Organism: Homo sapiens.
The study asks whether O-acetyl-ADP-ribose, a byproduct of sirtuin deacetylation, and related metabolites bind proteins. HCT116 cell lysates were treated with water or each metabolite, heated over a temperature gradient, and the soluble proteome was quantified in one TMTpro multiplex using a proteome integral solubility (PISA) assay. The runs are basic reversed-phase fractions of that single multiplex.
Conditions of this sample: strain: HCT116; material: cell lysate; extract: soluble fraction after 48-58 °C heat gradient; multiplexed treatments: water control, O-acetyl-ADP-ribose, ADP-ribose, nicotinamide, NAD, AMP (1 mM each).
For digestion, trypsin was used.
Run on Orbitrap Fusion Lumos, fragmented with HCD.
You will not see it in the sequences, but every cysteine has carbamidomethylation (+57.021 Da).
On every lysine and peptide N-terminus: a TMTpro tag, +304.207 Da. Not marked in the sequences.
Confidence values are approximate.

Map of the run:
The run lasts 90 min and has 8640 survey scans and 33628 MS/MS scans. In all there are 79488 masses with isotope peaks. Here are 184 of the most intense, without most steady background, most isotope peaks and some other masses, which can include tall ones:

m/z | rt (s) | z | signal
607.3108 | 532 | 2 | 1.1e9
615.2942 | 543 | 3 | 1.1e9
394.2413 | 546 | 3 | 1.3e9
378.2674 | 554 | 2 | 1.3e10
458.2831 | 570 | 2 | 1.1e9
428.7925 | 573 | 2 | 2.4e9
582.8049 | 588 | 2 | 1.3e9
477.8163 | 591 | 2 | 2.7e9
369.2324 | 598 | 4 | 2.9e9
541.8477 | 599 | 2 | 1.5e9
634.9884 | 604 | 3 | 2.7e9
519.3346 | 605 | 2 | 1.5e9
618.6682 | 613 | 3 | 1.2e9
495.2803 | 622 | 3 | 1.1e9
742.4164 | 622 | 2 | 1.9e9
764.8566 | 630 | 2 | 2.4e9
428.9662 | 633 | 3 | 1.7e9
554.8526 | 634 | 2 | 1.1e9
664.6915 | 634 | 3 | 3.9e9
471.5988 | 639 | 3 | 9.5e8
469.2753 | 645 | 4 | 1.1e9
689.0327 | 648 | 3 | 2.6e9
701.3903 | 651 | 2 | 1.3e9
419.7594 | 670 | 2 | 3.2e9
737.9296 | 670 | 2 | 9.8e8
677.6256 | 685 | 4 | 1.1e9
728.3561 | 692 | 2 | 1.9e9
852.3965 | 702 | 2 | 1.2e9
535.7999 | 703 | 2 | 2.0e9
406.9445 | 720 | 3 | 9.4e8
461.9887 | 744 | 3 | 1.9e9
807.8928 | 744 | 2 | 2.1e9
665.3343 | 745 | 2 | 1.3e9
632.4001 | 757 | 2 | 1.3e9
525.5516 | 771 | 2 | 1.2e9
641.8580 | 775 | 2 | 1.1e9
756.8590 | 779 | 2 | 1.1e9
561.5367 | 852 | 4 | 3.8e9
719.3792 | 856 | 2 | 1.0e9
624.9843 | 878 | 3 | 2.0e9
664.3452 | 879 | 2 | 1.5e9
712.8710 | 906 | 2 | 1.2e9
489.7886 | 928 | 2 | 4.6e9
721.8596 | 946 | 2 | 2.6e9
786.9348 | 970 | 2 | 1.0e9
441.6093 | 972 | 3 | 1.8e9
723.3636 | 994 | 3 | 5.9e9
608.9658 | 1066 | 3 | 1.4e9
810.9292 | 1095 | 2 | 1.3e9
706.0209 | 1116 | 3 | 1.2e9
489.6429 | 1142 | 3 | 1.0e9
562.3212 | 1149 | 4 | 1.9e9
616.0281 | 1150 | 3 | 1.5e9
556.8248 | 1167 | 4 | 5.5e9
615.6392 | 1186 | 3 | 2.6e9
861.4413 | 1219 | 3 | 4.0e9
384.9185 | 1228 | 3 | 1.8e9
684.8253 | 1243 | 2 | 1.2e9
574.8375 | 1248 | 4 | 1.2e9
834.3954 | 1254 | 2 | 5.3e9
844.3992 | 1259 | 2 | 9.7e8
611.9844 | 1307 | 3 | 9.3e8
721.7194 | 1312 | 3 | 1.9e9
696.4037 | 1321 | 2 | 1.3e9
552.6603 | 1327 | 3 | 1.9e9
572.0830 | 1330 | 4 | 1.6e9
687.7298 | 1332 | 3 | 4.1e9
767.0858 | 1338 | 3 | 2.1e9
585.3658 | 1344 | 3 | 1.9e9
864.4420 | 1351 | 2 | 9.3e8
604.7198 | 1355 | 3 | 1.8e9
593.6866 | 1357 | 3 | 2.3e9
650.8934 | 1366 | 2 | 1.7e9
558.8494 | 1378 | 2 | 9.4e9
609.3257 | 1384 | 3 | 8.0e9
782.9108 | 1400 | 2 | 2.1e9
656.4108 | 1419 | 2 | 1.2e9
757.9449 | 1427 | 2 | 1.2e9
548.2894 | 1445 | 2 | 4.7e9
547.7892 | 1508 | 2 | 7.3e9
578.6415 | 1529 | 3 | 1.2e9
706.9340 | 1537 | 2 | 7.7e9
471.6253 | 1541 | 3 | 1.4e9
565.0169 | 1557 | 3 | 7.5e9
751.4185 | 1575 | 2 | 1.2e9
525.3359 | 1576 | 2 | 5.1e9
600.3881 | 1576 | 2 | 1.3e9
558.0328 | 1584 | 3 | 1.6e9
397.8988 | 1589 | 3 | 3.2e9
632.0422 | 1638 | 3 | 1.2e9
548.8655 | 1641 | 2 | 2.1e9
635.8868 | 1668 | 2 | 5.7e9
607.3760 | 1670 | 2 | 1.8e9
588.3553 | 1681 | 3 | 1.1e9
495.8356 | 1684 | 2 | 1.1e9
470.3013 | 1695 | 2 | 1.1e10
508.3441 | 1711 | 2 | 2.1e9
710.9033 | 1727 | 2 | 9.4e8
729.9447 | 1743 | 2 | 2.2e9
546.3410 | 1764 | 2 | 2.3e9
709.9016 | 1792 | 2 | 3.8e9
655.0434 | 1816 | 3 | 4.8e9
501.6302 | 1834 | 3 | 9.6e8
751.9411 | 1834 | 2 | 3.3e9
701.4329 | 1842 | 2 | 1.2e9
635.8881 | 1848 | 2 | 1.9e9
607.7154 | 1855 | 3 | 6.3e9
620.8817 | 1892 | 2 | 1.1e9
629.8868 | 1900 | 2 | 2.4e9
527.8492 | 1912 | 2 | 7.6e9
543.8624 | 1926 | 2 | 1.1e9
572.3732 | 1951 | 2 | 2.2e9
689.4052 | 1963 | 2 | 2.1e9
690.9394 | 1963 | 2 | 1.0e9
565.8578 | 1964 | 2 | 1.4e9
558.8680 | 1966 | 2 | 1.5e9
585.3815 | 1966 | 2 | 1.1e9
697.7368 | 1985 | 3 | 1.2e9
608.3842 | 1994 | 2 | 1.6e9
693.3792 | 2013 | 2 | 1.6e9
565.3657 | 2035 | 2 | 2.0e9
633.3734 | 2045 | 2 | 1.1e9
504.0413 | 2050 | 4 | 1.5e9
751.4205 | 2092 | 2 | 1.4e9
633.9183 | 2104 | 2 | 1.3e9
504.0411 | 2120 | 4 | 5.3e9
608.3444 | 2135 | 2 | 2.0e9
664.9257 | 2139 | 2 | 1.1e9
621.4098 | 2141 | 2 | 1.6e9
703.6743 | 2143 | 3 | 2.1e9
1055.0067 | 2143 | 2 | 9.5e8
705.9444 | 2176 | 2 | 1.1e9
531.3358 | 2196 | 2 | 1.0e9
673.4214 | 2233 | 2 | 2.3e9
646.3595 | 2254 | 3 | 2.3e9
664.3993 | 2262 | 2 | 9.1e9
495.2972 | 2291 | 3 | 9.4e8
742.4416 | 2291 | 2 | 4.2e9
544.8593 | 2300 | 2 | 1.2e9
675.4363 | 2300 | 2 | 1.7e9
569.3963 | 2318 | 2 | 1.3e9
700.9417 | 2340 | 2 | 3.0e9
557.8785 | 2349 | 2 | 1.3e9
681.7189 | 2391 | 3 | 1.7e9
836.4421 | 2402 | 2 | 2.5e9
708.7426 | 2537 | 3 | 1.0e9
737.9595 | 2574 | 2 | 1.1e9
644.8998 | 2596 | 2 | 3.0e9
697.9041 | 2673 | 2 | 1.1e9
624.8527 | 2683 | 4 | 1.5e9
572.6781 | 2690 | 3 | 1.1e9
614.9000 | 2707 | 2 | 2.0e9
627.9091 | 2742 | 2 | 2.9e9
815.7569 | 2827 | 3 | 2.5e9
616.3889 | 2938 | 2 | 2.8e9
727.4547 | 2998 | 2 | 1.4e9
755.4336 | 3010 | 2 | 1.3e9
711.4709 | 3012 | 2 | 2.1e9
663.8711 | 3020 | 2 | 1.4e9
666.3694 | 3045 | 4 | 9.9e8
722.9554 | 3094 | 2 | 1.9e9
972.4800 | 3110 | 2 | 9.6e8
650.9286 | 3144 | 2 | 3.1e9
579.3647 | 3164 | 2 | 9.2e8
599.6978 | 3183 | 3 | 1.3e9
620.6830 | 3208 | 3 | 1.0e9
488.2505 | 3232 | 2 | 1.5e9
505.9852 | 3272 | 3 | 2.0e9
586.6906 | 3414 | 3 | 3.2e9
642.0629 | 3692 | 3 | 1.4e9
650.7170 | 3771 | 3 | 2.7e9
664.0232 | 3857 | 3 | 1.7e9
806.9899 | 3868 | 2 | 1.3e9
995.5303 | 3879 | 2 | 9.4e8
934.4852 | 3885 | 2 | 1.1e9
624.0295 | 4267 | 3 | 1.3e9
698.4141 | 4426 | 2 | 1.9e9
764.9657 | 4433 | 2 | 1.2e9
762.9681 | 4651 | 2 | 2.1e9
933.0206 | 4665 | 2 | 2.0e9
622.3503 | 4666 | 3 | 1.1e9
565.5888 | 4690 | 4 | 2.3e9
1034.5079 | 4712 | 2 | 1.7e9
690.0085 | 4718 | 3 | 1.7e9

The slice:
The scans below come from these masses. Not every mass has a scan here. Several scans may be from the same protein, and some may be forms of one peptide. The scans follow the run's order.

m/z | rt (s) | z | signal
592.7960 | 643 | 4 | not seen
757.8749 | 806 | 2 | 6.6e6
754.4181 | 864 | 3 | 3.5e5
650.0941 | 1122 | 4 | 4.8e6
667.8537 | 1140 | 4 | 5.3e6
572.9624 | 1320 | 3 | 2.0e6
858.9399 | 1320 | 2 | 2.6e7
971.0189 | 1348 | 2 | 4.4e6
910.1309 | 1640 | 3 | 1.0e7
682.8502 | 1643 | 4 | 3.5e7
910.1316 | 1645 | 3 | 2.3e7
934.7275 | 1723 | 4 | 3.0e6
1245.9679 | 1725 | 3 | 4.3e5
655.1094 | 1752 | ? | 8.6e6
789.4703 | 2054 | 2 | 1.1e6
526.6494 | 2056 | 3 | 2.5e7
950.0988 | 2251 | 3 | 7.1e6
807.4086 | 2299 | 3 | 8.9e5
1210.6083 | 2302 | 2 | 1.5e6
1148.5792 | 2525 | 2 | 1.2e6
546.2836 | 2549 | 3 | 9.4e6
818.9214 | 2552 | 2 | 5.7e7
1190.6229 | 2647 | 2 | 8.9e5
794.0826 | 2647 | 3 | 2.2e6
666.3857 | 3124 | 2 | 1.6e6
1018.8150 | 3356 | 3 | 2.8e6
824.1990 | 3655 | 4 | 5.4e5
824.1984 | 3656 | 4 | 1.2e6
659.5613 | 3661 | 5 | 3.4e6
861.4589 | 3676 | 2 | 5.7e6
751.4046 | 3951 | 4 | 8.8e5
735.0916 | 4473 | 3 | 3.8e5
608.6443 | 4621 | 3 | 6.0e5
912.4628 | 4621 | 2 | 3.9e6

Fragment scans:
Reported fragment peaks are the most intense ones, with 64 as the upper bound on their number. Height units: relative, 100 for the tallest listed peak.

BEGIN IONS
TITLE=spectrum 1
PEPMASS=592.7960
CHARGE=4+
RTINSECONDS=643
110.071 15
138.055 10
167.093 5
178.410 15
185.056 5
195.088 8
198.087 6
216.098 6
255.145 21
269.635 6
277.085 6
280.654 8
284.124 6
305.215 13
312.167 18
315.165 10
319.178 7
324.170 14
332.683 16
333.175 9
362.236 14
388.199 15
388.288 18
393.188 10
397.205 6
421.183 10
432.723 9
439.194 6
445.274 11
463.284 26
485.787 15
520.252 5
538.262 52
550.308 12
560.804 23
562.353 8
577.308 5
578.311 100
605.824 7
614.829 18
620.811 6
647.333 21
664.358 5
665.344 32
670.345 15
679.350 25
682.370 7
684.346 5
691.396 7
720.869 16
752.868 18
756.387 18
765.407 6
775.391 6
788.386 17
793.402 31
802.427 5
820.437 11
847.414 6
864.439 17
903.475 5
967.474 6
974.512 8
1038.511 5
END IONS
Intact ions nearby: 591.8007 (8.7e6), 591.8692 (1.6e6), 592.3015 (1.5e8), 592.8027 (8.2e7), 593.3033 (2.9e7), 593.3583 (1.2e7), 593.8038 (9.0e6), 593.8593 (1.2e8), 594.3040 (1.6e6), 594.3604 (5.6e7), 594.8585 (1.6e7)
First choice: GTDSQAM(ox)EEEKPEGHV
Confidence: 99%
Fragment ions: b3 at 578.311 | y5 at 538.262 | b4 at 665.344 | b5 at 793.402 | b2 at 463.284 | y9++ at 679.350 | b4-H2O at 647.333 | y2 at 255.145 | y3 at 312.167 | y11-CH4SO++ at 756.387 | y10++ at 752.868 | y8++ at 614.829 | b6 at 864.439 | y11++ at 788.386 | y10-CH4SO++ at 720.869 | y6++ at 485.787 | Imm-H at 110.071 | y9-H2O++ at 670.345 | b1 at 362.236 | intact tag at 305.215 | y7++ at 550.308 | internal-EEEK at 820.437 | b2-H2O at 445.274 | internal-PEGH at 421.183 | internal-EK at 562.353 | internal-GH at 195.088 | internal-EEK at 691.396 | y8-H2O++ at 605.824 | b5-H2O at 775.391 | a5 at 765.407 | internal-SQ at 216.098 | internal-M(ox)E at 277.085 | y5++ at 269.635 | b6-NH3 at 847.414 | internal-SQ-H2O at 198.087 | internal-PEG at 284.124 | y5-H2O at 520.252 | internal-GH-CO at 167.093

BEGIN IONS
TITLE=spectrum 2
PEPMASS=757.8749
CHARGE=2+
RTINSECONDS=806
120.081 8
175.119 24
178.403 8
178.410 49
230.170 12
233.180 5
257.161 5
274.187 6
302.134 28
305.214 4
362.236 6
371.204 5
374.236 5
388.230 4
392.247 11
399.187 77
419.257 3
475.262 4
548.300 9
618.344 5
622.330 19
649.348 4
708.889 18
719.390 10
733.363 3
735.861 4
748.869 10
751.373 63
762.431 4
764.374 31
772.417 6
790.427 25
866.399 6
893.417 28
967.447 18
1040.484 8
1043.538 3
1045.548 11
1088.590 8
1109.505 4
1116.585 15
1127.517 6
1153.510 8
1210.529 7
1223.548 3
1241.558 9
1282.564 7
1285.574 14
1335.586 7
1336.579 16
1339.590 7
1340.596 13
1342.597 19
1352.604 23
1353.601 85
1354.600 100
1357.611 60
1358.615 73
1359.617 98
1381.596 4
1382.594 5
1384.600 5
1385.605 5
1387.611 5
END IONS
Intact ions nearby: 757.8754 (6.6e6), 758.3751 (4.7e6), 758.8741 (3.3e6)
First choice: GGETDEFSNVR
Confidence: 99%
Fragment ions: y6 at 751.373 | b5 at 764.374 | b6 at 893.417 | y1 at 175.119 | y5 at 622.330 | y8 at 967.447 | prec-H2O++ at 748.869 | b3 at 548.300 | b9 at 1241.558 | Imm-F at 120.081 | y10 at 1153.510 | b7 at 1040.484 | y7 at 866.399 | y2 at 274.187 | b1 at 362.236 | b8 at 1127.517 | y3-NH3 at 371.204 | y2-NH3 at 257.161 | intact tag at 305.214 | y4 at 475.262 | b4 at 649.348 | b8-H2O at 1109.505 | y3 at 388.230 | y6-H2O at 733.363 | b9-H2O at 1223.548 | b2 at 419.257

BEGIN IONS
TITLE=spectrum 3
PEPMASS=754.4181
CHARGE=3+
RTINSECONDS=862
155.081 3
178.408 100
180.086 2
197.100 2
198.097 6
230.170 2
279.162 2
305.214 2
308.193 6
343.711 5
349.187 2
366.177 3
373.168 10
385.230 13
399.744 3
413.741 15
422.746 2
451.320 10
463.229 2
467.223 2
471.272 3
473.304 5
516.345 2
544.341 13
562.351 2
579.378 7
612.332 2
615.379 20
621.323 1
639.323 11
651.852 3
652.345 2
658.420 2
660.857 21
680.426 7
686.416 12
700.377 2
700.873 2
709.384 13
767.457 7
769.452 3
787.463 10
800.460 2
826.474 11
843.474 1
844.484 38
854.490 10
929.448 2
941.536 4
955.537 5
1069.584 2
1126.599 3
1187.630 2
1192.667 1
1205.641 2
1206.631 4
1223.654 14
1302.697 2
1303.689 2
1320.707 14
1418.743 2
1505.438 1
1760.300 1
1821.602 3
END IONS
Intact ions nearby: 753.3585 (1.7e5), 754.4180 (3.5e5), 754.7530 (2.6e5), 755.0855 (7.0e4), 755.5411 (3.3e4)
First choice: PAAAATGPPPGNTSSTQK
Confidence: 99%
Fragment ions: b7 at 844.484 | y10++ at 660.857 | b4 at 615.379 | y10 at 1320.707 | y9 at 1223.654 | b3 at 544.341 | y11++ at 709.384 | b5 at 686.416 | b7-H2O at 826.474 | y5 at 854.490 | b6 at 787.463 | y1 at 451.320 | y2 at 579.378 | y3 at 680.426 | y4 at 767.457 | b2 at 473.304 | y6 at 955.537 | b8 at 941.536 | y9-NH3 at 1206.631 | y8 at 1126.599 | internal-PPGN at 366.177 | b6-H2O at 769.452 | internal-GP at 155.081 | y10-H2O++ at 651.852 | y10-NH3 at 1303.689 | y9-H2O at 1205.641 | y7 at 1069.584 | y9++ at 612.332 | internal-GPPP at 349.187 | y2-NH3 at 562.351 | y10-NH3++ at 652.345 | a5 at 658.420 | internal-PPPGN at 463.229 | y10-H2O at 1302.697 | intact tag at 305.214 | internal-PPGNT at 467.223 | y11-NH3++ at 700.873 | a3 at 516.345 | y11-H2O++ at 700.377 | b11 at 1192.667

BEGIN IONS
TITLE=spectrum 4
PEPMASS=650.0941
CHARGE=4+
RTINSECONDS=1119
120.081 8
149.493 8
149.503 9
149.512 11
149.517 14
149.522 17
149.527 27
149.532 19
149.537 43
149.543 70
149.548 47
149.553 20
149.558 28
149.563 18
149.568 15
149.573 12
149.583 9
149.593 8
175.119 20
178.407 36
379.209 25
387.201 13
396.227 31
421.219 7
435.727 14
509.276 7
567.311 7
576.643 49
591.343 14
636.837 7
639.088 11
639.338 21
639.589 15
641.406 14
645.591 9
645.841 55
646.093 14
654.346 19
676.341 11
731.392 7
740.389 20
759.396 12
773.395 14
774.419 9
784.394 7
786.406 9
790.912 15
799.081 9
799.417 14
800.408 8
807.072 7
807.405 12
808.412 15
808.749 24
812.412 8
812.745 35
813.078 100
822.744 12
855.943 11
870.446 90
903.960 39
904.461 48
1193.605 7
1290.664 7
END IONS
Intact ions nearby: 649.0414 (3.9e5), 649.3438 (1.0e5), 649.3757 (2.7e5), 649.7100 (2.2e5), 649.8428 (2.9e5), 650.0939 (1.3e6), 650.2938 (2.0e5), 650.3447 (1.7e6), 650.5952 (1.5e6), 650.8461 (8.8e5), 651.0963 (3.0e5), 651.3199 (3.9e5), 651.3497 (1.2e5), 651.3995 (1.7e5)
First choice: GWSRPETATPPSRPPPAEGFR
Confidence: 99%
Fragment ions: y8 at 870.446 | b9++ at 645.841 | b13+++ at 576.643 | y17++ 13C at 904.461 | y17++ at 903.960 | b4++ at 396.227 | y3 at 379.209 | b20+++ 13C at 808.749 | y1 at 175.119 | y14++ at 740.389 | y12++ at 654.346 | y15++ at 790.912 | b20+++ at 808.412 | y7 at 773.395 | y8++ at 435.727 | y7++ at 387.201 | b19+++ at 759.396 | y6 at 676.341 | b13-NH3++ at 855.943 | b4-NH3 at 774.419 | prec-H2O++++ at 645.591 | b12++ at 786.406 | Imm-F at 120.081 | b6++ at 509.276 | y11-NH3 at 1193.605 | b9-H2O++ at 636.837 | b9 at 1290.664

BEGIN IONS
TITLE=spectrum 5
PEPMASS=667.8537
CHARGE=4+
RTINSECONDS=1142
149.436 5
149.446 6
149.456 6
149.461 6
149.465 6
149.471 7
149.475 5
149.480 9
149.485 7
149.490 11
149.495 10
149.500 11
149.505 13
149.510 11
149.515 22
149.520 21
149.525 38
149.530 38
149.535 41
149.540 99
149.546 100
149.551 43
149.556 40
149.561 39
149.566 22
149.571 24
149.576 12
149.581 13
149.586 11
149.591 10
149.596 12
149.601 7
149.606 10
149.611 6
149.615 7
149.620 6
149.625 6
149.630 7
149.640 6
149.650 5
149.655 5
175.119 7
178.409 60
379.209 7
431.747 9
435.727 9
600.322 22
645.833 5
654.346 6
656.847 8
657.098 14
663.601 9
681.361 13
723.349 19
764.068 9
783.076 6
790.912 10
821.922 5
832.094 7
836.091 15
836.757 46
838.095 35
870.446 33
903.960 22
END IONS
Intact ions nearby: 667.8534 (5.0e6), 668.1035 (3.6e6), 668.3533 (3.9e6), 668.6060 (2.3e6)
Against scan 4, the neutral mass is about 71.04 Da heavier. Shared peaks include scan 4's y1, y3, y8, y8++, y12++, y15++ and y17++. Moved by the same mass, divided by the ion's charge: that scan's b4++ to 431.747 (b5++ here), b9++ to 681.361 (b10++ here), b12++ to 821.922 (b13++ here), b13+++ to 600.322 (b14+++ here), b19+++ to 783.076 (b20+++ here).
First choice: AGWSRPETATPPSRPPPAEGFR
Confidence: 55%
Fragment ions: y8 at 870.446 | b14+++ at 600.322 | y17++ at 903.960 | b10++ at 681.361 | y15++ at 790.912 | b5++ at 431.747 | y8++ at 435.727 | prec-NH3++++ at 663.601 | b19+++ at 764.068 | y1 at 175.119 | b21+++ at 832.094 | y3 at 379.209 | y12++ at 654.346 | b20+++ at 783.076 | b13++ at 821.922 | y12-NH3++ at 645.833

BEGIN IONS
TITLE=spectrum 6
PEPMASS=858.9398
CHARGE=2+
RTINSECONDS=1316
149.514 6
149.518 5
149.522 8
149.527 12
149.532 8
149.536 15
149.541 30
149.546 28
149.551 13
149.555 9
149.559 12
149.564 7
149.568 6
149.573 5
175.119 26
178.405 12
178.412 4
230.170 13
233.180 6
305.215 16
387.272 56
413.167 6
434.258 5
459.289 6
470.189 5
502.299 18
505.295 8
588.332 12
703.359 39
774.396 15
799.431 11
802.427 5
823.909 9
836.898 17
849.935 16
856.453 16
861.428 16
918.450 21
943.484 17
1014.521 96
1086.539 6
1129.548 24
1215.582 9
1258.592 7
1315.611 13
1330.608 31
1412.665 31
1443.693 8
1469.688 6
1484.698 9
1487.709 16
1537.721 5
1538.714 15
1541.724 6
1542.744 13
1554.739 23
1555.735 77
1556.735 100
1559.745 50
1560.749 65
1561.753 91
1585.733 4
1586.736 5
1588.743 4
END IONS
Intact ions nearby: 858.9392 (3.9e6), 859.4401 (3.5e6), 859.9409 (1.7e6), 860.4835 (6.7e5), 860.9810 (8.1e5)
First choice: PGEDASGPAEDLVR
Confidence: 99%
Fragment ions: y10 at 1014.521 | y3 at 387.272 | b4 at 703.359 | b11 at 1330.608 | y1 at 175.119 | y11 at 1129.548 | b7 at 918.450 | y4 at 502.299 | y9 at 943.484 | intact tag at 305.215 | prec-H2O++ at 849.935 | b6 at 861.428 | y8 at 856.453 | b5 at 774.396 | y13 at 1315.611 | b3 at 588.332 | y7 at 799.431 | b10 at 1215.582 | b12 at 1443.693 | y12 at 1258.592 | internal-PAED at 413.167 | b9 at 1086.539 | b2 at 459.289

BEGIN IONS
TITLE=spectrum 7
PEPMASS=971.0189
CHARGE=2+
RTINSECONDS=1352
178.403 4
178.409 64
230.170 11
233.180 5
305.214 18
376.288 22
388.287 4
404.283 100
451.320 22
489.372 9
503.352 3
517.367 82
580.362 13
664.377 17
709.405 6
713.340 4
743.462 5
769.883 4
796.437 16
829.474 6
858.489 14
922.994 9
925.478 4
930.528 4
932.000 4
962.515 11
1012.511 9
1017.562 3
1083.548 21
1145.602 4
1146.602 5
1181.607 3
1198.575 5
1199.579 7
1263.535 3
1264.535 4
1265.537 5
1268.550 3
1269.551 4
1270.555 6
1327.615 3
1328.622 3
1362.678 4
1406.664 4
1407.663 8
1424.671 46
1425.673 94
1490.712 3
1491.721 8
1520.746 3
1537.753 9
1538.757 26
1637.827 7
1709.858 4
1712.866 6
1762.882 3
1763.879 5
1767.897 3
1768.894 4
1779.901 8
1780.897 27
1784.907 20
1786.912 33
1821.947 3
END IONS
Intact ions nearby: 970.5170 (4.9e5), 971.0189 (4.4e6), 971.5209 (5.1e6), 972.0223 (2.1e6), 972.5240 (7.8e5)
First choice: VIPEDASESEEK
Confidence: 99%
Fragment ions: b1 at 404.283 | b2 at 517.367 | y10 at 1424.671 | y1 at 451.320 | a1 at 376.288 | y7 at 1083.548 | intact tag at 305.214 | y4 at 796.437 | b5 at 858.489 | y2 at 580.362 | y11 at 1537.753 | a2 at 489.372 | y6 at 1012.511 | y8 13C at 1199.579 | y3 at 709.405 | y8 at 1198.575 | b4 at 743.462 | b8 13C at 1146.602 | y5 at 925.478 | b8 at 1145.602 | y10-H2O at 1406.664 | y9 13C at 1328.622 | y9 at 1327.615 | b11 at 1490.712

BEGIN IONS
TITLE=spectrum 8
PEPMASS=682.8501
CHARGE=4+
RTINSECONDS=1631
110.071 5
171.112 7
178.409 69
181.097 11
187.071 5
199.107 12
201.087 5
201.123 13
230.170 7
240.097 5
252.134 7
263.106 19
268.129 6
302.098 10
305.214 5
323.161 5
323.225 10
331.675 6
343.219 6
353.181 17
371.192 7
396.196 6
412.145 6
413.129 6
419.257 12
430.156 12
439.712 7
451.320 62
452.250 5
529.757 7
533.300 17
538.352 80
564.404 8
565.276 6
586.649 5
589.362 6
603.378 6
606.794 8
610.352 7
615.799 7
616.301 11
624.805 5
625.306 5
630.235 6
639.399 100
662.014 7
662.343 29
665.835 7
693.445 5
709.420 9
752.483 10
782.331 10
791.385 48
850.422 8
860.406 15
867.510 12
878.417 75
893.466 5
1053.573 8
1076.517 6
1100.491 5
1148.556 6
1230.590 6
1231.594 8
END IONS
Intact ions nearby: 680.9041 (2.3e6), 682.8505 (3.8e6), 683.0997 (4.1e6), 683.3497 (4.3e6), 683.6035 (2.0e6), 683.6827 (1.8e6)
First choice: NNEESPTATVAEQGEDITSK
Confidence: 99%
Fragment ions: y3 at 639.399 | y2 at 538.352 | b5 at 878.417 | y1 at 451.320 | b4 at 791.385 | b3 at 662.343 | b2 at 533.300 | b5-H2O at 860.406 | internal-TV at 201.123 | internal-PT at 199.107 | y5 at 867.510 | internal-QGED at 430.156 | b1 at 419.257 | internal-PT-H2O at 181.097 | y4 at 752.483 | internal-GED at 302.098 | y7 at 1053.573 | b9-H2O 13C at 1231.594 | a5 at 850.422 | internal-VA at 171.112 | internal-PTAT at 371.192 | b9-H2O at 1230.590 | b7 at 1076.517 | internal-AE at 201.087 | intact tag at 305.214 | internal-GE at 187.071

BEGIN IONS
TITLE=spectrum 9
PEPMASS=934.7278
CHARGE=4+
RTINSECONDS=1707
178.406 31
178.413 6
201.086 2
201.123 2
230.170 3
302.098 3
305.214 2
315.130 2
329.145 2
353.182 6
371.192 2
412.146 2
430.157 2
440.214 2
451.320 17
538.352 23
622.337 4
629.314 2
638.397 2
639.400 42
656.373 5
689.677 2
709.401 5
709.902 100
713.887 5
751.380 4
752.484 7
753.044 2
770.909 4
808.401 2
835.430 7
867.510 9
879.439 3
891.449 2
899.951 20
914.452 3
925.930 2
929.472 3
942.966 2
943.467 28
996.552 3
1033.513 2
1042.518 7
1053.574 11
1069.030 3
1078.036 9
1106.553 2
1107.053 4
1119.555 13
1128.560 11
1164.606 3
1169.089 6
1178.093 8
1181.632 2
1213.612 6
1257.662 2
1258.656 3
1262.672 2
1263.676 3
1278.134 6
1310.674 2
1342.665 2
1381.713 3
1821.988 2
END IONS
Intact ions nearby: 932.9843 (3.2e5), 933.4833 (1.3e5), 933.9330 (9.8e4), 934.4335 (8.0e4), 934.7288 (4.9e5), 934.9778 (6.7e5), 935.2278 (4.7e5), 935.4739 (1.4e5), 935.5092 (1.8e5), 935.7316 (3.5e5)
Against scan 8, this peptide measures about 1007.51 Da heavier. Shared peaks include that scan's y1, y2, y3, y4, y5 and y7.
First choice: TTDEGAKN(deam)NEESPTATVAEQGEDITSK
Confidence: 90%
Not ruled out: TTDEGAKNN(deam)EESPTATVAEQGEDITSK 5%
Fragment ions for the first candidate: y3 at 639.400 | b12++ at 943.467 | y2 at 538.352 | b11++ at 899.951 | y1 at 451.320 | b16-H2O++ at 1119.555 | y7 at 1053.574 | b16++ at 1128.560 | y5 at 867.510 | b15++ at 1078.036 | b17++ at 1178.093 | b10++ at 835.430 | y4 at 752.484 | b14++ at 1042.518 | b18++ at 1213.612 | b17-H2O++ at 1169.089 | b19++ at 1278.134 | b7++ at 656.373 | b8++ at 713.887 | b3 at 622.337 | b9++ at 770.909 | b4 at 751.380 | y6 at 996.552 | y10 at 1381.713 | b6 at 879.439 | y8-NH3 at 1164.606 | b15-H2O++ at 1069.030 | internal-DEG at 302.098 | intact tag at 305.214 | internal-QGED at 430.157 | internal-AE at 201.086 | y9 at 1310.674 | b14-H2O++ at 1033.513 | b5 at 808.401 | internal-TV at 201.123 | y8 at 1181.632 | internal-AEQ at 329.145 | internal-PTAT at 371.192 | internal-EQG at 315.130

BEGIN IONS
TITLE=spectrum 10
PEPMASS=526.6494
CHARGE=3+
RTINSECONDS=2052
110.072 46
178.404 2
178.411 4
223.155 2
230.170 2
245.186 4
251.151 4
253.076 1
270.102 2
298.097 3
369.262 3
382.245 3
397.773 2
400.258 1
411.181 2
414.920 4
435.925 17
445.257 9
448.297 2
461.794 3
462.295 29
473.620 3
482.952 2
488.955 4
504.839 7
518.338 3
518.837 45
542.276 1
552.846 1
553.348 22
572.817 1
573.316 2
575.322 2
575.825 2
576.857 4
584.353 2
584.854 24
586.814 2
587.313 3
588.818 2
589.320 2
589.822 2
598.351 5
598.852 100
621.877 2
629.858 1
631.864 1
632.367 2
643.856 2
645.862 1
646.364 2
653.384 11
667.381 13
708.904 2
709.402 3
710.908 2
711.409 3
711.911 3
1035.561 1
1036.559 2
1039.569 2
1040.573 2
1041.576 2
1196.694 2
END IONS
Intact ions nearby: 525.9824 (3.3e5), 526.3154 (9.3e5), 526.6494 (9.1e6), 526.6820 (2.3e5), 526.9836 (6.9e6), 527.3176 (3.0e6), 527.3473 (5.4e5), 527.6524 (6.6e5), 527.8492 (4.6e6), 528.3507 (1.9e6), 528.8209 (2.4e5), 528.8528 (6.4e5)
First choice: KGEICHLL
Confidence: 99%
Fragment ions: b5++ at 598.852 | Imm-H at 110.072 | b4++ at 518.837 | b3++ at 462.295 | b6++ at 667.381 | y2 at 245.186 | internal-HL at 251.151 | y3 at 382.245 | b1++ at 369.262 | internal-CH at 298.097 | internal-HL-CO at 223.155 | internal-CH-CO at 270.102 | internal-ICH at 411.181 | b2++ at 397.773 | b5 at 1196.694 | y4 at 542.276

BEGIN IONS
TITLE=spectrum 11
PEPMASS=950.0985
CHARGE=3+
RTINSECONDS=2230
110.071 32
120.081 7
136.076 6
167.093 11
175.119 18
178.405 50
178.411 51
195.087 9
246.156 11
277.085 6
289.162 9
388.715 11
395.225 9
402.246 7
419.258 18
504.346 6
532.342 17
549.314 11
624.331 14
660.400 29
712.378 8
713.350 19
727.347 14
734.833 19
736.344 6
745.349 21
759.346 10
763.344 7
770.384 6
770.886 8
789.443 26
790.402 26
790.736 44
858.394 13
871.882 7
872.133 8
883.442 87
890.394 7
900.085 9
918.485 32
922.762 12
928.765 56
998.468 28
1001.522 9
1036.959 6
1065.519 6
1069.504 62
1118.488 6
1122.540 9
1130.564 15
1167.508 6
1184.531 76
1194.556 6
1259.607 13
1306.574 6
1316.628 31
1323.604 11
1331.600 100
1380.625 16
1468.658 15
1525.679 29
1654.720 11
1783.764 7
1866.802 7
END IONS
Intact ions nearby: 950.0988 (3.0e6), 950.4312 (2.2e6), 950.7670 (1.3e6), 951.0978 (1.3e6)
First choice: NLQEEM(ox)EEGHFDADGNYFLNR
Confidence: 99%
Fragment ions: y11 at 1331.600 | y7 at 883.442 | y10 at 1184.531 | y9 at 1069.504 | prec-CH4SO+++ at 928.765 | Imm-H at 110.071 | b5 at 918.485 | b9-CH4SO at 1316.628 | y13 at 1525.679 | b3 at 660.400 | y8 at 998.468 | b4 at 789.443 | y12++ at 734.833 | b1 at 419.258 | y1 at 175.119 | b2 at 532.342 | b9 at 1380.625 | y12 at 1468.658 | b7-CH4SO at 1130.564 | b8-CH4SO at 1259.607 | y4 at 549.314 | y14 at 1654.720 | internal-GH-CO at 167.093 | b8 at 1323.604 | b10++ at 759.346 | b6-CH4SO at 1001.522 | internal-GH at 195.087 | y2 at 289.162 | y5 at 712.378 | y3 at 402.246 | y15 at 1783.764 | y13++ at 763.344 | y16-CH4SO at 1866.802 | b12++ at 890.394 | Imm-F at 120.081 | b8-NH3 at 1306.574 | y10-NH3 at 1167.508 | b6 at 1065.519 | b7 at 1194.556 | Imm-Y at 136.076 | internal-EM(ox) at 277.085 | a2 at 504.346

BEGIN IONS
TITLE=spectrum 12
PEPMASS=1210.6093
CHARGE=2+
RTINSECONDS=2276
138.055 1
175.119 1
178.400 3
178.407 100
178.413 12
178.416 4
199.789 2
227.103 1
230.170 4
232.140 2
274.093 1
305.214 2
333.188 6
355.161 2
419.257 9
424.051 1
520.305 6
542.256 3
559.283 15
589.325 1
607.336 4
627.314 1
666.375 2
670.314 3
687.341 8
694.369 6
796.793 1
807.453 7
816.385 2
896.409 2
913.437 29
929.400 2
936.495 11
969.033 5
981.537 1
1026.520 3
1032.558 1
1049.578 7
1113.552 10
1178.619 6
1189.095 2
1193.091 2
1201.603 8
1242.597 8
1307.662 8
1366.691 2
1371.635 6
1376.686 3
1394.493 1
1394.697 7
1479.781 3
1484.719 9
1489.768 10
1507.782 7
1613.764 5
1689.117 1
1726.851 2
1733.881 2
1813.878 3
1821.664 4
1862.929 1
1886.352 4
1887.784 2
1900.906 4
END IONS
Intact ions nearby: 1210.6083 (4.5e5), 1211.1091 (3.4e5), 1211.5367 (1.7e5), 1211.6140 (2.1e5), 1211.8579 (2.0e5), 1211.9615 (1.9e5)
First choice: NTSSLELEESLPEQPETGR
Confidence: 99%
Fragment ions: y8 at 913.437 | y5 at 559.283 | b6 at 936.495 | b11-H2O at 1489.768 | y10 at 1113.552 | y13 at 1484.719 | b1 at 419.257 | b9 at 1307.662 | y11 at 1242.597 | y6 at 687.341 | prec-H2O++ at 1201.603 | b11 at 1507.782 | b5 at 807.453 | b10 at 1394.697 | b7 at 1049.578 | y12 at 1371.635 | b8 at 1178.619 | b4 at 694.369 | b2 at 520.305 | y3 at 333.188 | y14 at 1613.764 | y17 at 1900.906 | b3 at 607.336 | b10-H2O at 1376.686 | y6-NH3 at 670.314 | y16 at 1813.878 | y5-NH3 at 542.256 | y9 at 1026.520 | a11 at 1479.781 | intact tag at 305.214 | y2 at 232.140 | y8-NH3 at 896.409 | a4 at 666.375 | y7 at 816.385 | y15 at 1726.851 | b13 at 1733.881 | internal-PEQ at 355.161 | y1 at 175.119 | internal-PE at 227.103 | b3-H2O at 589.325 | b7-NH3 at 1032.558

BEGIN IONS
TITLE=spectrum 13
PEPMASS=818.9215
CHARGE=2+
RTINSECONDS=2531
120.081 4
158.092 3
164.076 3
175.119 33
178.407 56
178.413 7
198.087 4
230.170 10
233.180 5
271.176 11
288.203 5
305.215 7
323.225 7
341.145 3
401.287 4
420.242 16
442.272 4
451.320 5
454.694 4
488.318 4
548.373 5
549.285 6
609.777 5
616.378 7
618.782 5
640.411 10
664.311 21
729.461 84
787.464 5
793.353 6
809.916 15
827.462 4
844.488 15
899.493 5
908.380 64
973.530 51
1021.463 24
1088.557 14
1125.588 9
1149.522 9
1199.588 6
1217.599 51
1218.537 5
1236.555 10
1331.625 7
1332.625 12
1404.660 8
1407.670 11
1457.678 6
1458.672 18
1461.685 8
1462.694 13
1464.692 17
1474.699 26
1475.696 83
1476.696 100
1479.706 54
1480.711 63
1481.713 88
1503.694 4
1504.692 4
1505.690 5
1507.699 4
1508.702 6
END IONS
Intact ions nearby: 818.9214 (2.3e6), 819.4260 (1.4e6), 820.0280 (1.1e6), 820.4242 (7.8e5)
First choice: DEDEDIQSILR
Confidence: 99%
Fragment ions: y6 at 729.461 | b5 at 908.380 | y10 at 1217.599 | y8 at 973.530 | y1 at 175.119 | b6 at 1021.463 | b3 at 664.311 | b1 at 420.242 | prec-H2O++ at 809.916 | y7 at 844.488 | y9 at 1088.557 | y2-NH3 at 271.176 | b8 at 1236.555 | b7 at 1149.522 | y5 at 616.378 | b9-H2O at 1331.625 | intact tag at 305.215 | b2 at 549.285 | b4 at 793.353 | y10-H2O at 1199.588 | b8-H2O at 1218.537 | y2 at 288.203 | y4 at 488.318 | y3 at 401.287 | y7-NH3 at 827.462 | y1-NH3 at 158.092

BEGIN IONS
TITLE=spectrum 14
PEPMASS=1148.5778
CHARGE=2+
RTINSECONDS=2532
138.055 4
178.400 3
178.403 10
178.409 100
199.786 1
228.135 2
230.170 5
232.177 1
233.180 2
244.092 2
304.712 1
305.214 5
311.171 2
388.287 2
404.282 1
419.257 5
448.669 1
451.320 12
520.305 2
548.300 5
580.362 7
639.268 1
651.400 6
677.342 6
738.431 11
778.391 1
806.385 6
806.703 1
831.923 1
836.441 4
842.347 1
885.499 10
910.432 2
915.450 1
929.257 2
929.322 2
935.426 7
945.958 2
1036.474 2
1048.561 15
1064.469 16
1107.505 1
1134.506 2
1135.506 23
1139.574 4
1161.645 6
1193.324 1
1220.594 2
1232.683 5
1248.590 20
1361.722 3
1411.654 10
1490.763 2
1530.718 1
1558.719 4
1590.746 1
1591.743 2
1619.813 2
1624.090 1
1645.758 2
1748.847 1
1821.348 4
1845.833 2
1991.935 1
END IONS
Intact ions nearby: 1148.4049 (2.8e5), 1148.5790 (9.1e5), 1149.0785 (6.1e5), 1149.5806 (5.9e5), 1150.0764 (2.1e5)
First choice: NEEEEEAIYFSAEK
Confidence: 99%
Fragment ions: b7 at 1135.506 | b8 at 1248.590 | b6 at 1064.469 | y6 at 1048.561 | y1 at 451.320 | y4 at 738.431 | y5 at 885.499 | b9 at 1411.654 | y2 at 580.362 | b5 at 935.426 | b3 at 677.342 | b4 at 806.385 | y7 at 1161.645 | y3 at 651.400 | y8 at 1232.683 | intact tag at 305.214 | b2 at 548.300 | b1 at 419.257 | prec-H2O++ at 1139.574 | b10 at 1558.719 | y9 at 1361.722 | b13 at 1845.833 | a8 at 1220.594 | a2 at 520.305 | y10 at 1490.763 | y11 at 1619.813 | a6 at 1036.474 | b11 at 1645.758 | a4 at 778.391 | a7 at 1107.505 | y12 at 1748.847 | a10 at 1530.718

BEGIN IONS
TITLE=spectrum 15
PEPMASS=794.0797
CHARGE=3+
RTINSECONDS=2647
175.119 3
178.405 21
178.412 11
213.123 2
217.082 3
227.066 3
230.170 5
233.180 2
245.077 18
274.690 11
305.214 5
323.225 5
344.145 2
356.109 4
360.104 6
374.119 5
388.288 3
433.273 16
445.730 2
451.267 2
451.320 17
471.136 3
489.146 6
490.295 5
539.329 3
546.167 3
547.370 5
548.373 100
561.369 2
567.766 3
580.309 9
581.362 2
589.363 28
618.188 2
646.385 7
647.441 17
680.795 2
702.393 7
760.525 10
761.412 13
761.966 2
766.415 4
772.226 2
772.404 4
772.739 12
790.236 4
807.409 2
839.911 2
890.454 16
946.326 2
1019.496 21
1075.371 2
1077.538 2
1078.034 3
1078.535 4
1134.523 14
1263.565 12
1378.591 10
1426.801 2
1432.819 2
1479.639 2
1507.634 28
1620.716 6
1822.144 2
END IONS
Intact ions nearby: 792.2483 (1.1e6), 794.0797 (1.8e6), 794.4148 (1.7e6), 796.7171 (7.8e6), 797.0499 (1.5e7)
First choice: QGVGDEEDEDEIIVPK
Confidence: 90%
Fragment ions: y2 at 548.373 | b3 at 589.363 | b11 at 1507.634 | b7 at 1019.496 | internal-DE at 245.077 | y1 at 451.320 | y3 at 647.441 | b6 at 890.454 | b1 at 433.273 | b8 at 1134.523 | b5 at 761.412 | b9 at 1263.565 | y2++ at 274.690 | b10 at 1378.591 | y4 at 760.525 | b4 at 646.385 | internal-DED at 360.104 | b12 at 1620.716 | internal-DEED at 489.146 | b2 at 490.295 | internal-DEE at 374.119 | intact tag at 305.214 | internal-DEE-H2O at 356.109 | internal-DE-H2O at 227.066 | internal-DE-CO at 217.082 | a3 at 561.369 | a11 at 1479.639

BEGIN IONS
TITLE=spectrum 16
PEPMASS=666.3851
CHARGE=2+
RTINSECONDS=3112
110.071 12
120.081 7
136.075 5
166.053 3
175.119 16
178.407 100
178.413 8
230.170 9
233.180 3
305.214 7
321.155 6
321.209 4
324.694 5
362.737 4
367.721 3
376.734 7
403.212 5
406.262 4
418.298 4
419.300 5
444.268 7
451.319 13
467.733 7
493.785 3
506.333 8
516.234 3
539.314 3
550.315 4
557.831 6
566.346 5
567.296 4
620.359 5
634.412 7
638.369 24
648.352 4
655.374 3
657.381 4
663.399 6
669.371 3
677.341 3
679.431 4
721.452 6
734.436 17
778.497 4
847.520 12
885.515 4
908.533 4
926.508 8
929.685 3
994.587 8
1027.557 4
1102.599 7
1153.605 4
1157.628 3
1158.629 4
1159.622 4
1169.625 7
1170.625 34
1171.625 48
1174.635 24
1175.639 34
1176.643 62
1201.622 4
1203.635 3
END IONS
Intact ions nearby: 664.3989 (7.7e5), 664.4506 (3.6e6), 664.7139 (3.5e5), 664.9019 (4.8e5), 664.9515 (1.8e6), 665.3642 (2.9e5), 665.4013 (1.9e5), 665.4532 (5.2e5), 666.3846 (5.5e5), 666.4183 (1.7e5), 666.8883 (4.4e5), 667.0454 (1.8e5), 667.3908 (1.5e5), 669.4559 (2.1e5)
First choice: TGSLALFYR
Confidence: 99%
Fragment ions: b5 at 734.436 | y1 at 175.119 | b6 at 847.520 | b7 at 994.587 | y8 at 926.508 | intact tag at 305.214 | Imm-F at 120.081 | b4 at 663.399 | y2-NH3 at 321.155 | Imm-Y at 136.075 | b1 at 406.262 | prec-H2O++ at 657.381 | b3 at 550.315 | y5 at 669.371

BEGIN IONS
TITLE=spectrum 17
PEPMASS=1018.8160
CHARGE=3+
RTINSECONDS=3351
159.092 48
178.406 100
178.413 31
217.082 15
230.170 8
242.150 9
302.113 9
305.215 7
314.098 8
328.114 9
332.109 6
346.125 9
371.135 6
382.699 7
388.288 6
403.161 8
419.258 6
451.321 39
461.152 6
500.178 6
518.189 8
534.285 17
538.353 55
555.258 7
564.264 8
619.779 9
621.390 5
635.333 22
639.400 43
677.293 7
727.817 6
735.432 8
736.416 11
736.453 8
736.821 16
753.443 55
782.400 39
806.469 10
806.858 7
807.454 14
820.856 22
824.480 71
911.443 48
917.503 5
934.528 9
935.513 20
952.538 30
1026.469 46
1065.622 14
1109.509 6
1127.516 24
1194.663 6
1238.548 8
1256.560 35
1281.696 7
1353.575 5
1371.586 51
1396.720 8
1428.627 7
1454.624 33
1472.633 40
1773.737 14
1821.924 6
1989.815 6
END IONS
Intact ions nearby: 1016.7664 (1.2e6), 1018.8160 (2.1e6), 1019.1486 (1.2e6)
First choice: NDTFEDTEDTWDSELQANTSK
Confidence: 99%
Fragment ions: y5 at 824.480 | y4 at 753.443 | y2 at 538.353 | b9 at 1371.586 | Imm-W at 159.092 | b5 at 911.443 | b6 at 1026.469 | y3 at 639.400 | b10 at 1472.633 | b4 at 782.400 | y1 at 451.321 | b8 at 1256.560 | b10-H2O at 1454.624 | y6 at 952.538 | b7 at 1127.516 | b3 at 635.333 | y6-NH3 at 935.513 | b2 at 534.285 | internal-DT at 217.082 | b12 at 1773.737 | y7 at 1065.622 | y5-NH3 at 807.454 | y4-NH3 at 736.416 | y5-H2O at 806.469 | internal-EDT-H2O at 328.114 | y6-H2O at 934.528 | internal-WD at 302.113 | internal-LQ at 242.150 | internal-EDT at 346.125 | internal-DTWD at 518.189 | y10 at 1396.720 | internal-DTW at 403.161 | b8-H2O at 1238.548 | internal-DSE-H2O at 314.098 | y4-H2O at 735.432 | y9 at 1281.696 | intact tag at 305.215 | b14 at 1989.815 | internal-DSE at 332.109 | b1 at 419.258 | y8 at 1194.663 | b7-H2O at 1109.509 | internal-DTED at 461.152 | y3-H2O at 621.390 | b9-H2O at 1353.575

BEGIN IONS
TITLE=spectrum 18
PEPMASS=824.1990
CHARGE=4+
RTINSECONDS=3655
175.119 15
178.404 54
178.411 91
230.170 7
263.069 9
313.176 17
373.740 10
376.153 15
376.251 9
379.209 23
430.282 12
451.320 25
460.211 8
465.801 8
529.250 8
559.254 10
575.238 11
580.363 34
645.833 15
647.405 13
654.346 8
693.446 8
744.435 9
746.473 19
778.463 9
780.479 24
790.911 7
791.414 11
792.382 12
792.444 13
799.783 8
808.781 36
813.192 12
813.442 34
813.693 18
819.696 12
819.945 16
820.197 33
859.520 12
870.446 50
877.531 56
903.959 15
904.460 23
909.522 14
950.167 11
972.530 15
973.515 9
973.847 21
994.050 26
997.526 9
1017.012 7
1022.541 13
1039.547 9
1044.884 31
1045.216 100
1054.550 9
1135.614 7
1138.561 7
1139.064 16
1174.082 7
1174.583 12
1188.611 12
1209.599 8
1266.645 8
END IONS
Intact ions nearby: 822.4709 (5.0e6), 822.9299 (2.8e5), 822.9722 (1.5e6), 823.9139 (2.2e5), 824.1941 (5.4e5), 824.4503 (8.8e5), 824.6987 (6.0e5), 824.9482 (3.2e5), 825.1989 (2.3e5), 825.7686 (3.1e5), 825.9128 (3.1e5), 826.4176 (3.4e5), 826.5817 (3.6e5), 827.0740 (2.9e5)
Against scan 4, the neutral mass is about 696.42 Da heavier. Recurring here: that scan's y1, y3, y8, y12++, y15++ and y17++. Shifted by that mass, divided by the ion's charge: scan 4's b4++ to 744.435 (b12++ here), b9++ to 994.050 (b17++ here), b13+++ to 808.781 (b21+++ here).
First choice: AASIVLAAGWSRPETATPPSRPPPAEGFR
Confidence: 90%
Fragment ions: y8 at 870.446 | b21+++ at 808.781 | prec-NH3++++ 13C at 820.197 | b17++ at 994.050 | y17++ 13C at 904.460 | y3 at 379.209 | y28+++ 13C at 973.847 | b5 at 746.473 | y21-NH3++ 13C at 1139.064 | prec-NH3++++ at 819.945 | y1 at 175.119 | b26+++ at 972.530 | y12-NH3++ at 645.833 | y17++ at 903.959 | b4 at 647.405 | y22-NH3++ 13C at 1174.583 | prec-H2O++++ at 819.696 | y15++ 13C at 791.414 | y28+++ at 973.515 | b1 at 376.251 | b12++ at 744.435 | y12++ at 654.346 | y23-NH3++ at 1209.599 | y15++ at 790.911 | y19-NH3++ at 1017.012 | y22-NH3++ at 1174.082 | y21-NH3++ at 1138.561

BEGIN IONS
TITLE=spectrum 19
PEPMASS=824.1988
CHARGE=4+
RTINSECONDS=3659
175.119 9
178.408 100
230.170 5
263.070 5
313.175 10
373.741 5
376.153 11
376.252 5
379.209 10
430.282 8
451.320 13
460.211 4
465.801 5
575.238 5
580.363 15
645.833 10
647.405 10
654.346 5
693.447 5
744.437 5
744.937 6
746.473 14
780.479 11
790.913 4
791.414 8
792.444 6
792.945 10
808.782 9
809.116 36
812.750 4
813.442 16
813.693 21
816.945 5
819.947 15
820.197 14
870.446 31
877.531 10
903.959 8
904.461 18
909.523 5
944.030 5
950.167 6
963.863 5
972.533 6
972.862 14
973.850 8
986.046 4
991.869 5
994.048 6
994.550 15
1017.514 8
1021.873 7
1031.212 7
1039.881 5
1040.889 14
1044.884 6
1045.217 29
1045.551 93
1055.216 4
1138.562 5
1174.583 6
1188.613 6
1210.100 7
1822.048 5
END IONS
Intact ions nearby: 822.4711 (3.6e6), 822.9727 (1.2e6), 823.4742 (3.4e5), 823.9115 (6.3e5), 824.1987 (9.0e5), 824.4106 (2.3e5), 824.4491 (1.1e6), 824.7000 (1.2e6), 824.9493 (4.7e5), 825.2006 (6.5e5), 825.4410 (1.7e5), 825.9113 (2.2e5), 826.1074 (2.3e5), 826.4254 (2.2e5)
The same precursor as scan 18 and at about the same time. Recurring here: that scan's b21+++, b26+++, y1, y3, y8, y12++, y15++ and y17++.
First choice: AASIVLAAGWSRPETATPPSRPPPAEGFR
Confidence: 90%
Fragment ions: y8 at 870.446 | y17++ 13C at 904.461 | prec-NH3++++ at 819.947 | b5 at 746.473 | b26+++ 13C at 972.862 | prec-NH3++++ 13C at 820.197 | y12-NH3++ at 645.833 | b4 at 647.405 | y3 at 379.209 | y1 at 175.119 | b21+++ at 808.782 | y17++ at 903.959 | b12++ 13C at 744.937 | b17++ at 994.048 | b26+++ at 972.533 | y12++ at 654.346 | b1 at 376.252 | y21-NH3++ at 1138.562 | b12++ at 744.437 | y15++ at 790.913

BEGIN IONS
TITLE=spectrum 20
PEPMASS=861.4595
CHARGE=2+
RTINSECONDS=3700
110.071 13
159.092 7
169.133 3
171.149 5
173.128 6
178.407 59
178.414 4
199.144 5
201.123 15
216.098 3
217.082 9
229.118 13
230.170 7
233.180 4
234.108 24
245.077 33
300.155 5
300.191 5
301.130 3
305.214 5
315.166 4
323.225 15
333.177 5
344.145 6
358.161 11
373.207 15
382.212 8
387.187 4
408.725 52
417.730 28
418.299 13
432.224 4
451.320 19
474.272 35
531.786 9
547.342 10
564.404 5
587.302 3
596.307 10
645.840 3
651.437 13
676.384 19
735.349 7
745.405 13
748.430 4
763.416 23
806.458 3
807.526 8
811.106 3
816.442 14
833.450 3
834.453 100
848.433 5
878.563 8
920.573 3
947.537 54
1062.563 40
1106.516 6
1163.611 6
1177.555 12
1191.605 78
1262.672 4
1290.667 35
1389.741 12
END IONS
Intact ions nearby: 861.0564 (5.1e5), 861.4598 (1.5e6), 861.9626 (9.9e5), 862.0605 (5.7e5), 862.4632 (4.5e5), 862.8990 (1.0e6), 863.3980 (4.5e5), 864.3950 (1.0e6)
First choice: IEESAIDEVVVTN
Confidence: 99%
Fragment ions: b5 at 834.453 | b8 at 1191.605 | b6 at 947.537 | b7 at 1062.563 | b9 at 1290.667 | internal-DE at 245.077 | y2 at 234.108 | b4 at 763.416 | b3 at 676.384 | internal-VT at 201.123 | b5-H2O at 816.442 | b1 at 418.299 | b4-H2O at 745.405 | internal-ID at 229.118 | b10 at 1389.741 | internal-IDE at 358.161 | b2 at 547.342 | y2-NH3 at 217.082 | internal-VT-CO at 173.128 | a8 at 1163.611 | internal-DEV at 344.145 | internal-VV at 199.144 | intact tag at 305.214 | internal-AID at 300.155 | y3 at 333.177 | internal-VV-CO at 171.149 | internal-VVT at 300.191 | internal-SAID at 387.187 | a9 at 1262.672 | y3-H2O at 315.166 | a5 at 806.458 | y2-H2O at 216.098

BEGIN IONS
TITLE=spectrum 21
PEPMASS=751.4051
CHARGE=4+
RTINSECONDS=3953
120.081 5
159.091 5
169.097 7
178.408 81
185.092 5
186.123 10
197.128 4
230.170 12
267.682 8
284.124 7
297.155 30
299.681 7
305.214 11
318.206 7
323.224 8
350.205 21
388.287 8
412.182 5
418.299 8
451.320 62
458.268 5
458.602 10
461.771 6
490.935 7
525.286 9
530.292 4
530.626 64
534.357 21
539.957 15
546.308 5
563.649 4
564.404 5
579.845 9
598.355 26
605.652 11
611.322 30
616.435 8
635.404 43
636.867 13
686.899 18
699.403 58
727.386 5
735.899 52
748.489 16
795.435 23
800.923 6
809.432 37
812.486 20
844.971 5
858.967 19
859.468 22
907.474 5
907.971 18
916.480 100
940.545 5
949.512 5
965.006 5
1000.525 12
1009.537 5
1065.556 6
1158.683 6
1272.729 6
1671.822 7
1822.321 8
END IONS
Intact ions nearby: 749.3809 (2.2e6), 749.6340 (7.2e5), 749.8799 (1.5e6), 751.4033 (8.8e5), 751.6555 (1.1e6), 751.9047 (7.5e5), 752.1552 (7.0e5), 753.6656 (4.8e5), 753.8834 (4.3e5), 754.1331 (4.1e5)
First choice: unidentified

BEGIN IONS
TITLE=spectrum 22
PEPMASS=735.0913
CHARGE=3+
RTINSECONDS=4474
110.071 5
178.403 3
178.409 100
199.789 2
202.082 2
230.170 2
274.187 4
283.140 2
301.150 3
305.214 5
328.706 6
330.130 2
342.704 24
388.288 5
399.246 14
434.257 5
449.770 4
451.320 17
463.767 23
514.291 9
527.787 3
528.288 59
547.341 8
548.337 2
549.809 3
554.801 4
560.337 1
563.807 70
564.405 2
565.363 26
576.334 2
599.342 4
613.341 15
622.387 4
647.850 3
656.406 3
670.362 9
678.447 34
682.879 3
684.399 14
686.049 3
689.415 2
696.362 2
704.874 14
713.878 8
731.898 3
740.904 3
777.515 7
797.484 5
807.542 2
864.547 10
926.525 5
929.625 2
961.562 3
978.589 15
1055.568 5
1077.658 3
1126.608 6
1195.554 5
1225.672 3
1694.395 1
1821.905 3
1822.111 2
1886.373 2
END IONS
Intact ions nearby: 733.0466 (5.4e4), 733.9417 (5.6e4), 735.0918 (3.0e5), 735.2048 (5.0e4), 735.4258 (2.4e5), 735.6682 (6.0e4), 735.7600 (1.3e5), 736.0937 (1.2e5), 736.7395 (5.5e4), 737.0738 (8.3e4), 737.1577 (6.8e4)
First choice: ELHLEEAVNSVLNK
Confidence: 99%
Fragment ions: b7++ at 563.807 | b6++ at 528.288 | y3 at 678.447 | y2 at 565.363 | b3++ at 342.704 | b5++ at 463.767 | y1 at 451.320 | b8++ at 613.341 | y6 at 978.589 | b10-H2O++ at 704.874 | b4++ at 399.246 | b3 at 684.399 | y5 at 864.547 | b9++ at 670.362 | b2 at 547.341 | b10++ at 713.878 | y4 at 777.515 | b7 at 1126.608 | Imm-H at 110.071 | b1 at 434.257 | b6 at 1055.568 | b5 at 926.525 | b4 at 797.484 | intact tag at 305.214 | b7-H2O++ at 554.801 | y6-NH3 at 961.562 | b8 at 1225.672 | y7 at 1077.658 | a3 at 656.406 | internal-VNS at 301.150 | y2-NH3 at 548.337 | internal-EEA at 330.130 | internal-VNS-H2O at 283.140 | internal-NS at 202.082

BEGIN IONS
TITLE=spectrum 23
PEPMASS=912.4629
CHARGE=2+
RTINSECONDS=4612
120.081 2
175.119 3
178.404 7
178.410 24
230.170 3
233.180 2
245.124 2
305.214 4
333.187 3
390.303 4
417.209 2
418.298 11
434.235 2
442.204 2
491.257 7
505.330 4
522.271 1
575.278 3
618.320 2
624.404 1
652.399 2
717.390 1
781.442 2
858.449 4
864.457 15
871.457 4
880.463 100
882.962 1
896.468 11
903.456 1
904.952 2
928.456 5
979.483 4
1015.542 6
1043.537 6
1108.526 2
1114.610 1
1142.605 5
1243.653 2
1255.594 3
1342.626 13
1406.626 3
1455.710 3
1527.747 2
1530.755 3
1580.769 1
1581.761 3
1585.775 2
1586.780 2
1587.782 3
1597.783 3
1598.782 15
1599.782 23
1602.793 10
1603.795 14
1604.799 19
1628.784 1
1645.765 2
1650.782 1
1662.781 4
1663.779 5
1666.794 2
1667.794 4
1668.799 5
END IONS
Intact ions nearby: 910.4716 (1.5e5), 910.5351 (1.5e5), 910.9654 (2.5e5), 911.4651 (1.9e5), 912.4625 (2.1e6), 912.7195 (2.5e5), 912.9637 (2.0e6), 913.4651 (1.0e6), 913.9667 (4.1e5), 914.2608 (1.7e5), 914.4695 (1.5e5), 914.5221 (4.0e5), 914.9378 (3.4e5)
First choice: LSFEDFVTM(ox)TASR
Confidence: 99%
Fragment ions: prec-CH4SO++ at 880.463 | y8-CH4SO at 864.457 | y12-CH4SO at 1342.626 | b5 at 896.468 | b1 at 418.298 | a6 at 1015.542 | b6 at 1043.537 | b7 at 1142.605 | y8 at 928.456 | a1 at 390.303 | intact tag at 305.214 | b2 at 505.330 | y9-CH4SO at 979.483 | y12 at 1406.626 | y1 at 175.119 | y11-CH4SO at 1255.594 | y3 at 333.187 | b4 at 781.442 | y2-NH3 at 245.124 | y10-CH4SO at 1108.526 | y4 at 434.235 | y6-CH4SO at 618.320 | b3 at 652.399 | b8 at 1243.653 | y4-NH3 at 417.209 | Imm-F at 120.081 | prec-H2O++ at 903.456 | a3 at 624.404 | y7-CH4SO at 717.390 | a7 at 1114.610

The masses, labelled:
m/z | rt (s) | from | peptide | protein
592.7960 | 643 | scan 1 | GTDSQAM(ox)EEEKPEGHV | FKBP5
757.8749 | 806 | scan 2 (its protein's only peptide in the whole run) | GGETDEFSNVR | ACBD5 (rests on one peptide)
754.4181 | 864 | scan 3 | PAAAATGPPPGNTSSTQK | ADNP
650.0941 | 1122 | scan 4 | GWSRPETATPPSRPPPAEGFR | NUDT19
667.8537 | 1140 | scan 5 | AGWSRPETATPPSRPPPAEGFR (uncertain) | NUDT19, if the peptide is right
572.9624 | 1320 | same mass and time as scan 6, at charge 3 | PGEDASGPAEDLVR | RAB11FIP1
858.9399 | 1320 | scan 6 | PGEDASGPAEDLVR | RAB11FIP1
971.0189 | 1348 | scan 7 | VIPEDASESEEK | ADNP
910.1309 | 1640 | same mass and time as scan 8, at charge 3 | NNEESPTATVAEQGEDITSK | FKBP5
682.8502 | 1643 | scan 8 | NNEESPTATVAEQGEDITSK | FKBP5
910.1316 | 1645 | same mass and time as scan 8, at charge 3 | NNEESPTATVAEQGEDITSK | FKBP5
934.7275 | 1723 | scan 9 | TTDEGAKN(deam)NEESPTATVAEQGEDITSK (site uncertain) | FKBP5
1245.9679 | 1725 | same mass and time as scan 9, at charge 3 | TTDEGAKN(deam)NEESPTATVAEQGEDITSK (site uncertain) | FKBP5
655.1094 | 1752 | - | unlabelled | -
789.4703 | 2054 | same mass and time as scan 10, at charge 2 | KGEICHLL | FKBP5
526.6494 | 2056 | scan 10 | KGEICHLL | FKBP5
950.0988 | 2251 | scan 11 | NLQEEM(ox)EEGHFDADGNYFLNR | CD2BP2
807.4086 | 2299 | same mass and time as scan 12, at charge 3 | NTSSLELEESLPEQPETGR | RAB11FIP1
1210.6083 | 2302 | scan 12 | NTSSLELEESLPEQPETGR | RAB11FIP1
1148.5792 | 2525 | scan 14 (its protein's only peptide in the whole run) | NEEEEEAIYFSAEK | STIM2 (rests on one peptide)
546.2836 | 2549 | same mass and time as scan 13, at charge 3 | DEDEDIQSILR | LAD1
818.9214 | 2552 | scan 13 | DEDEDIQSILR | LAD1
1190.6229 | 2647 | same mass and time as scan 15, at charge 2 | QGVGDEEDEDEIIVPK | CD2BP2
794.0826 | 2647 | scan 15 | QGVGDEEDEDEIIVPK | CD2BP2
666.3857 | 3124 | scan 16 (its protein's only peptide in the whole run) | TGSLALFYR | RBL1 (rests on one peptide)
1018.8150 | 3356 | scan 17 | NDTFEDTEDTWDSELQANTSK | CRYBG3
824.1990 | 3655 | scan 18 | AASIVLAAGWSRPETATPPSRPPPAEGFR | NUDT19
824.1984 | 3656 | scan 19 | AASIVLAAGWSRPETATPPSRPPPAEGFR | NUDT19
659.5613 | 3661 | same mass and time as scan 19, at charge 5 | AASIVLAAGWSRPETATPPSRPPPAEGFR | NUDT19
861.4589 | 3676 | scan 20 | IEESAIDEVVVTN | PRPSAP2
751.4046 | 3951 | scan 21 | unlabelled | -
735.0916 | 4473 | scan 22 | ELHLEEAVNSVLNK | CRYBG3
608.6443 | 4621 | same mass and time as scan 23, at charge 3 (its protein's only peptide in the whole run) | LSFEDFVTM(ox)TASR | PEF1 (rests on one peptide)
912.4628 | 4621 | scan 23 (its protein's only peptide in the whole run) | LSFEDFVTM(ox)TASR | PEF1 (rests on one peptide)

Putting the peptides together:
- Scans 1, 8, 9 and 10: 4 peptides of Peptidyl-prolyl cis-trans isomerase FKBP5 (FKBP5, Q13451). These scans cover residues 2-28, 99-106 and 442-457 of its 457 residues.
- Scans 3 and 7: 2 peptides of Activity-dependent neuroprotector homeobox protein (ADNP, Q9H2P0). These scans cover residues 428-445 and 915-926 of its 1102 residues.
- Scans 4, 18 and 19: 2 peptides of Acyl-coenzyme A diphosphatase NUDT19 (NUDT19, A8MXV4). These scans cover residues 15-43 of its 375 residues. Scan 5 may belong here too.
- Scans 6 and 12: 2 peptides of Rab11 family-interacting protein 1 (RAB11FIP1, Q6WKZ4). These scans cover residues 472-485 and 683-701 of its 1283 residues.
- Scans 11 and 15: 2 peptides of CD2 antigen cytoplasmic tail-binding protein 2 (CD2BP2, O95400). These scans cover residues 9-24 and 91-111 of its 341 residues.
- Scans 17 and 22: 2 peptides of Very large A-kinase anchor protein (CRYBG3, Q68DQ2). These scans cover residues 1322-1342 and 2766-2779 of its 2970 residues.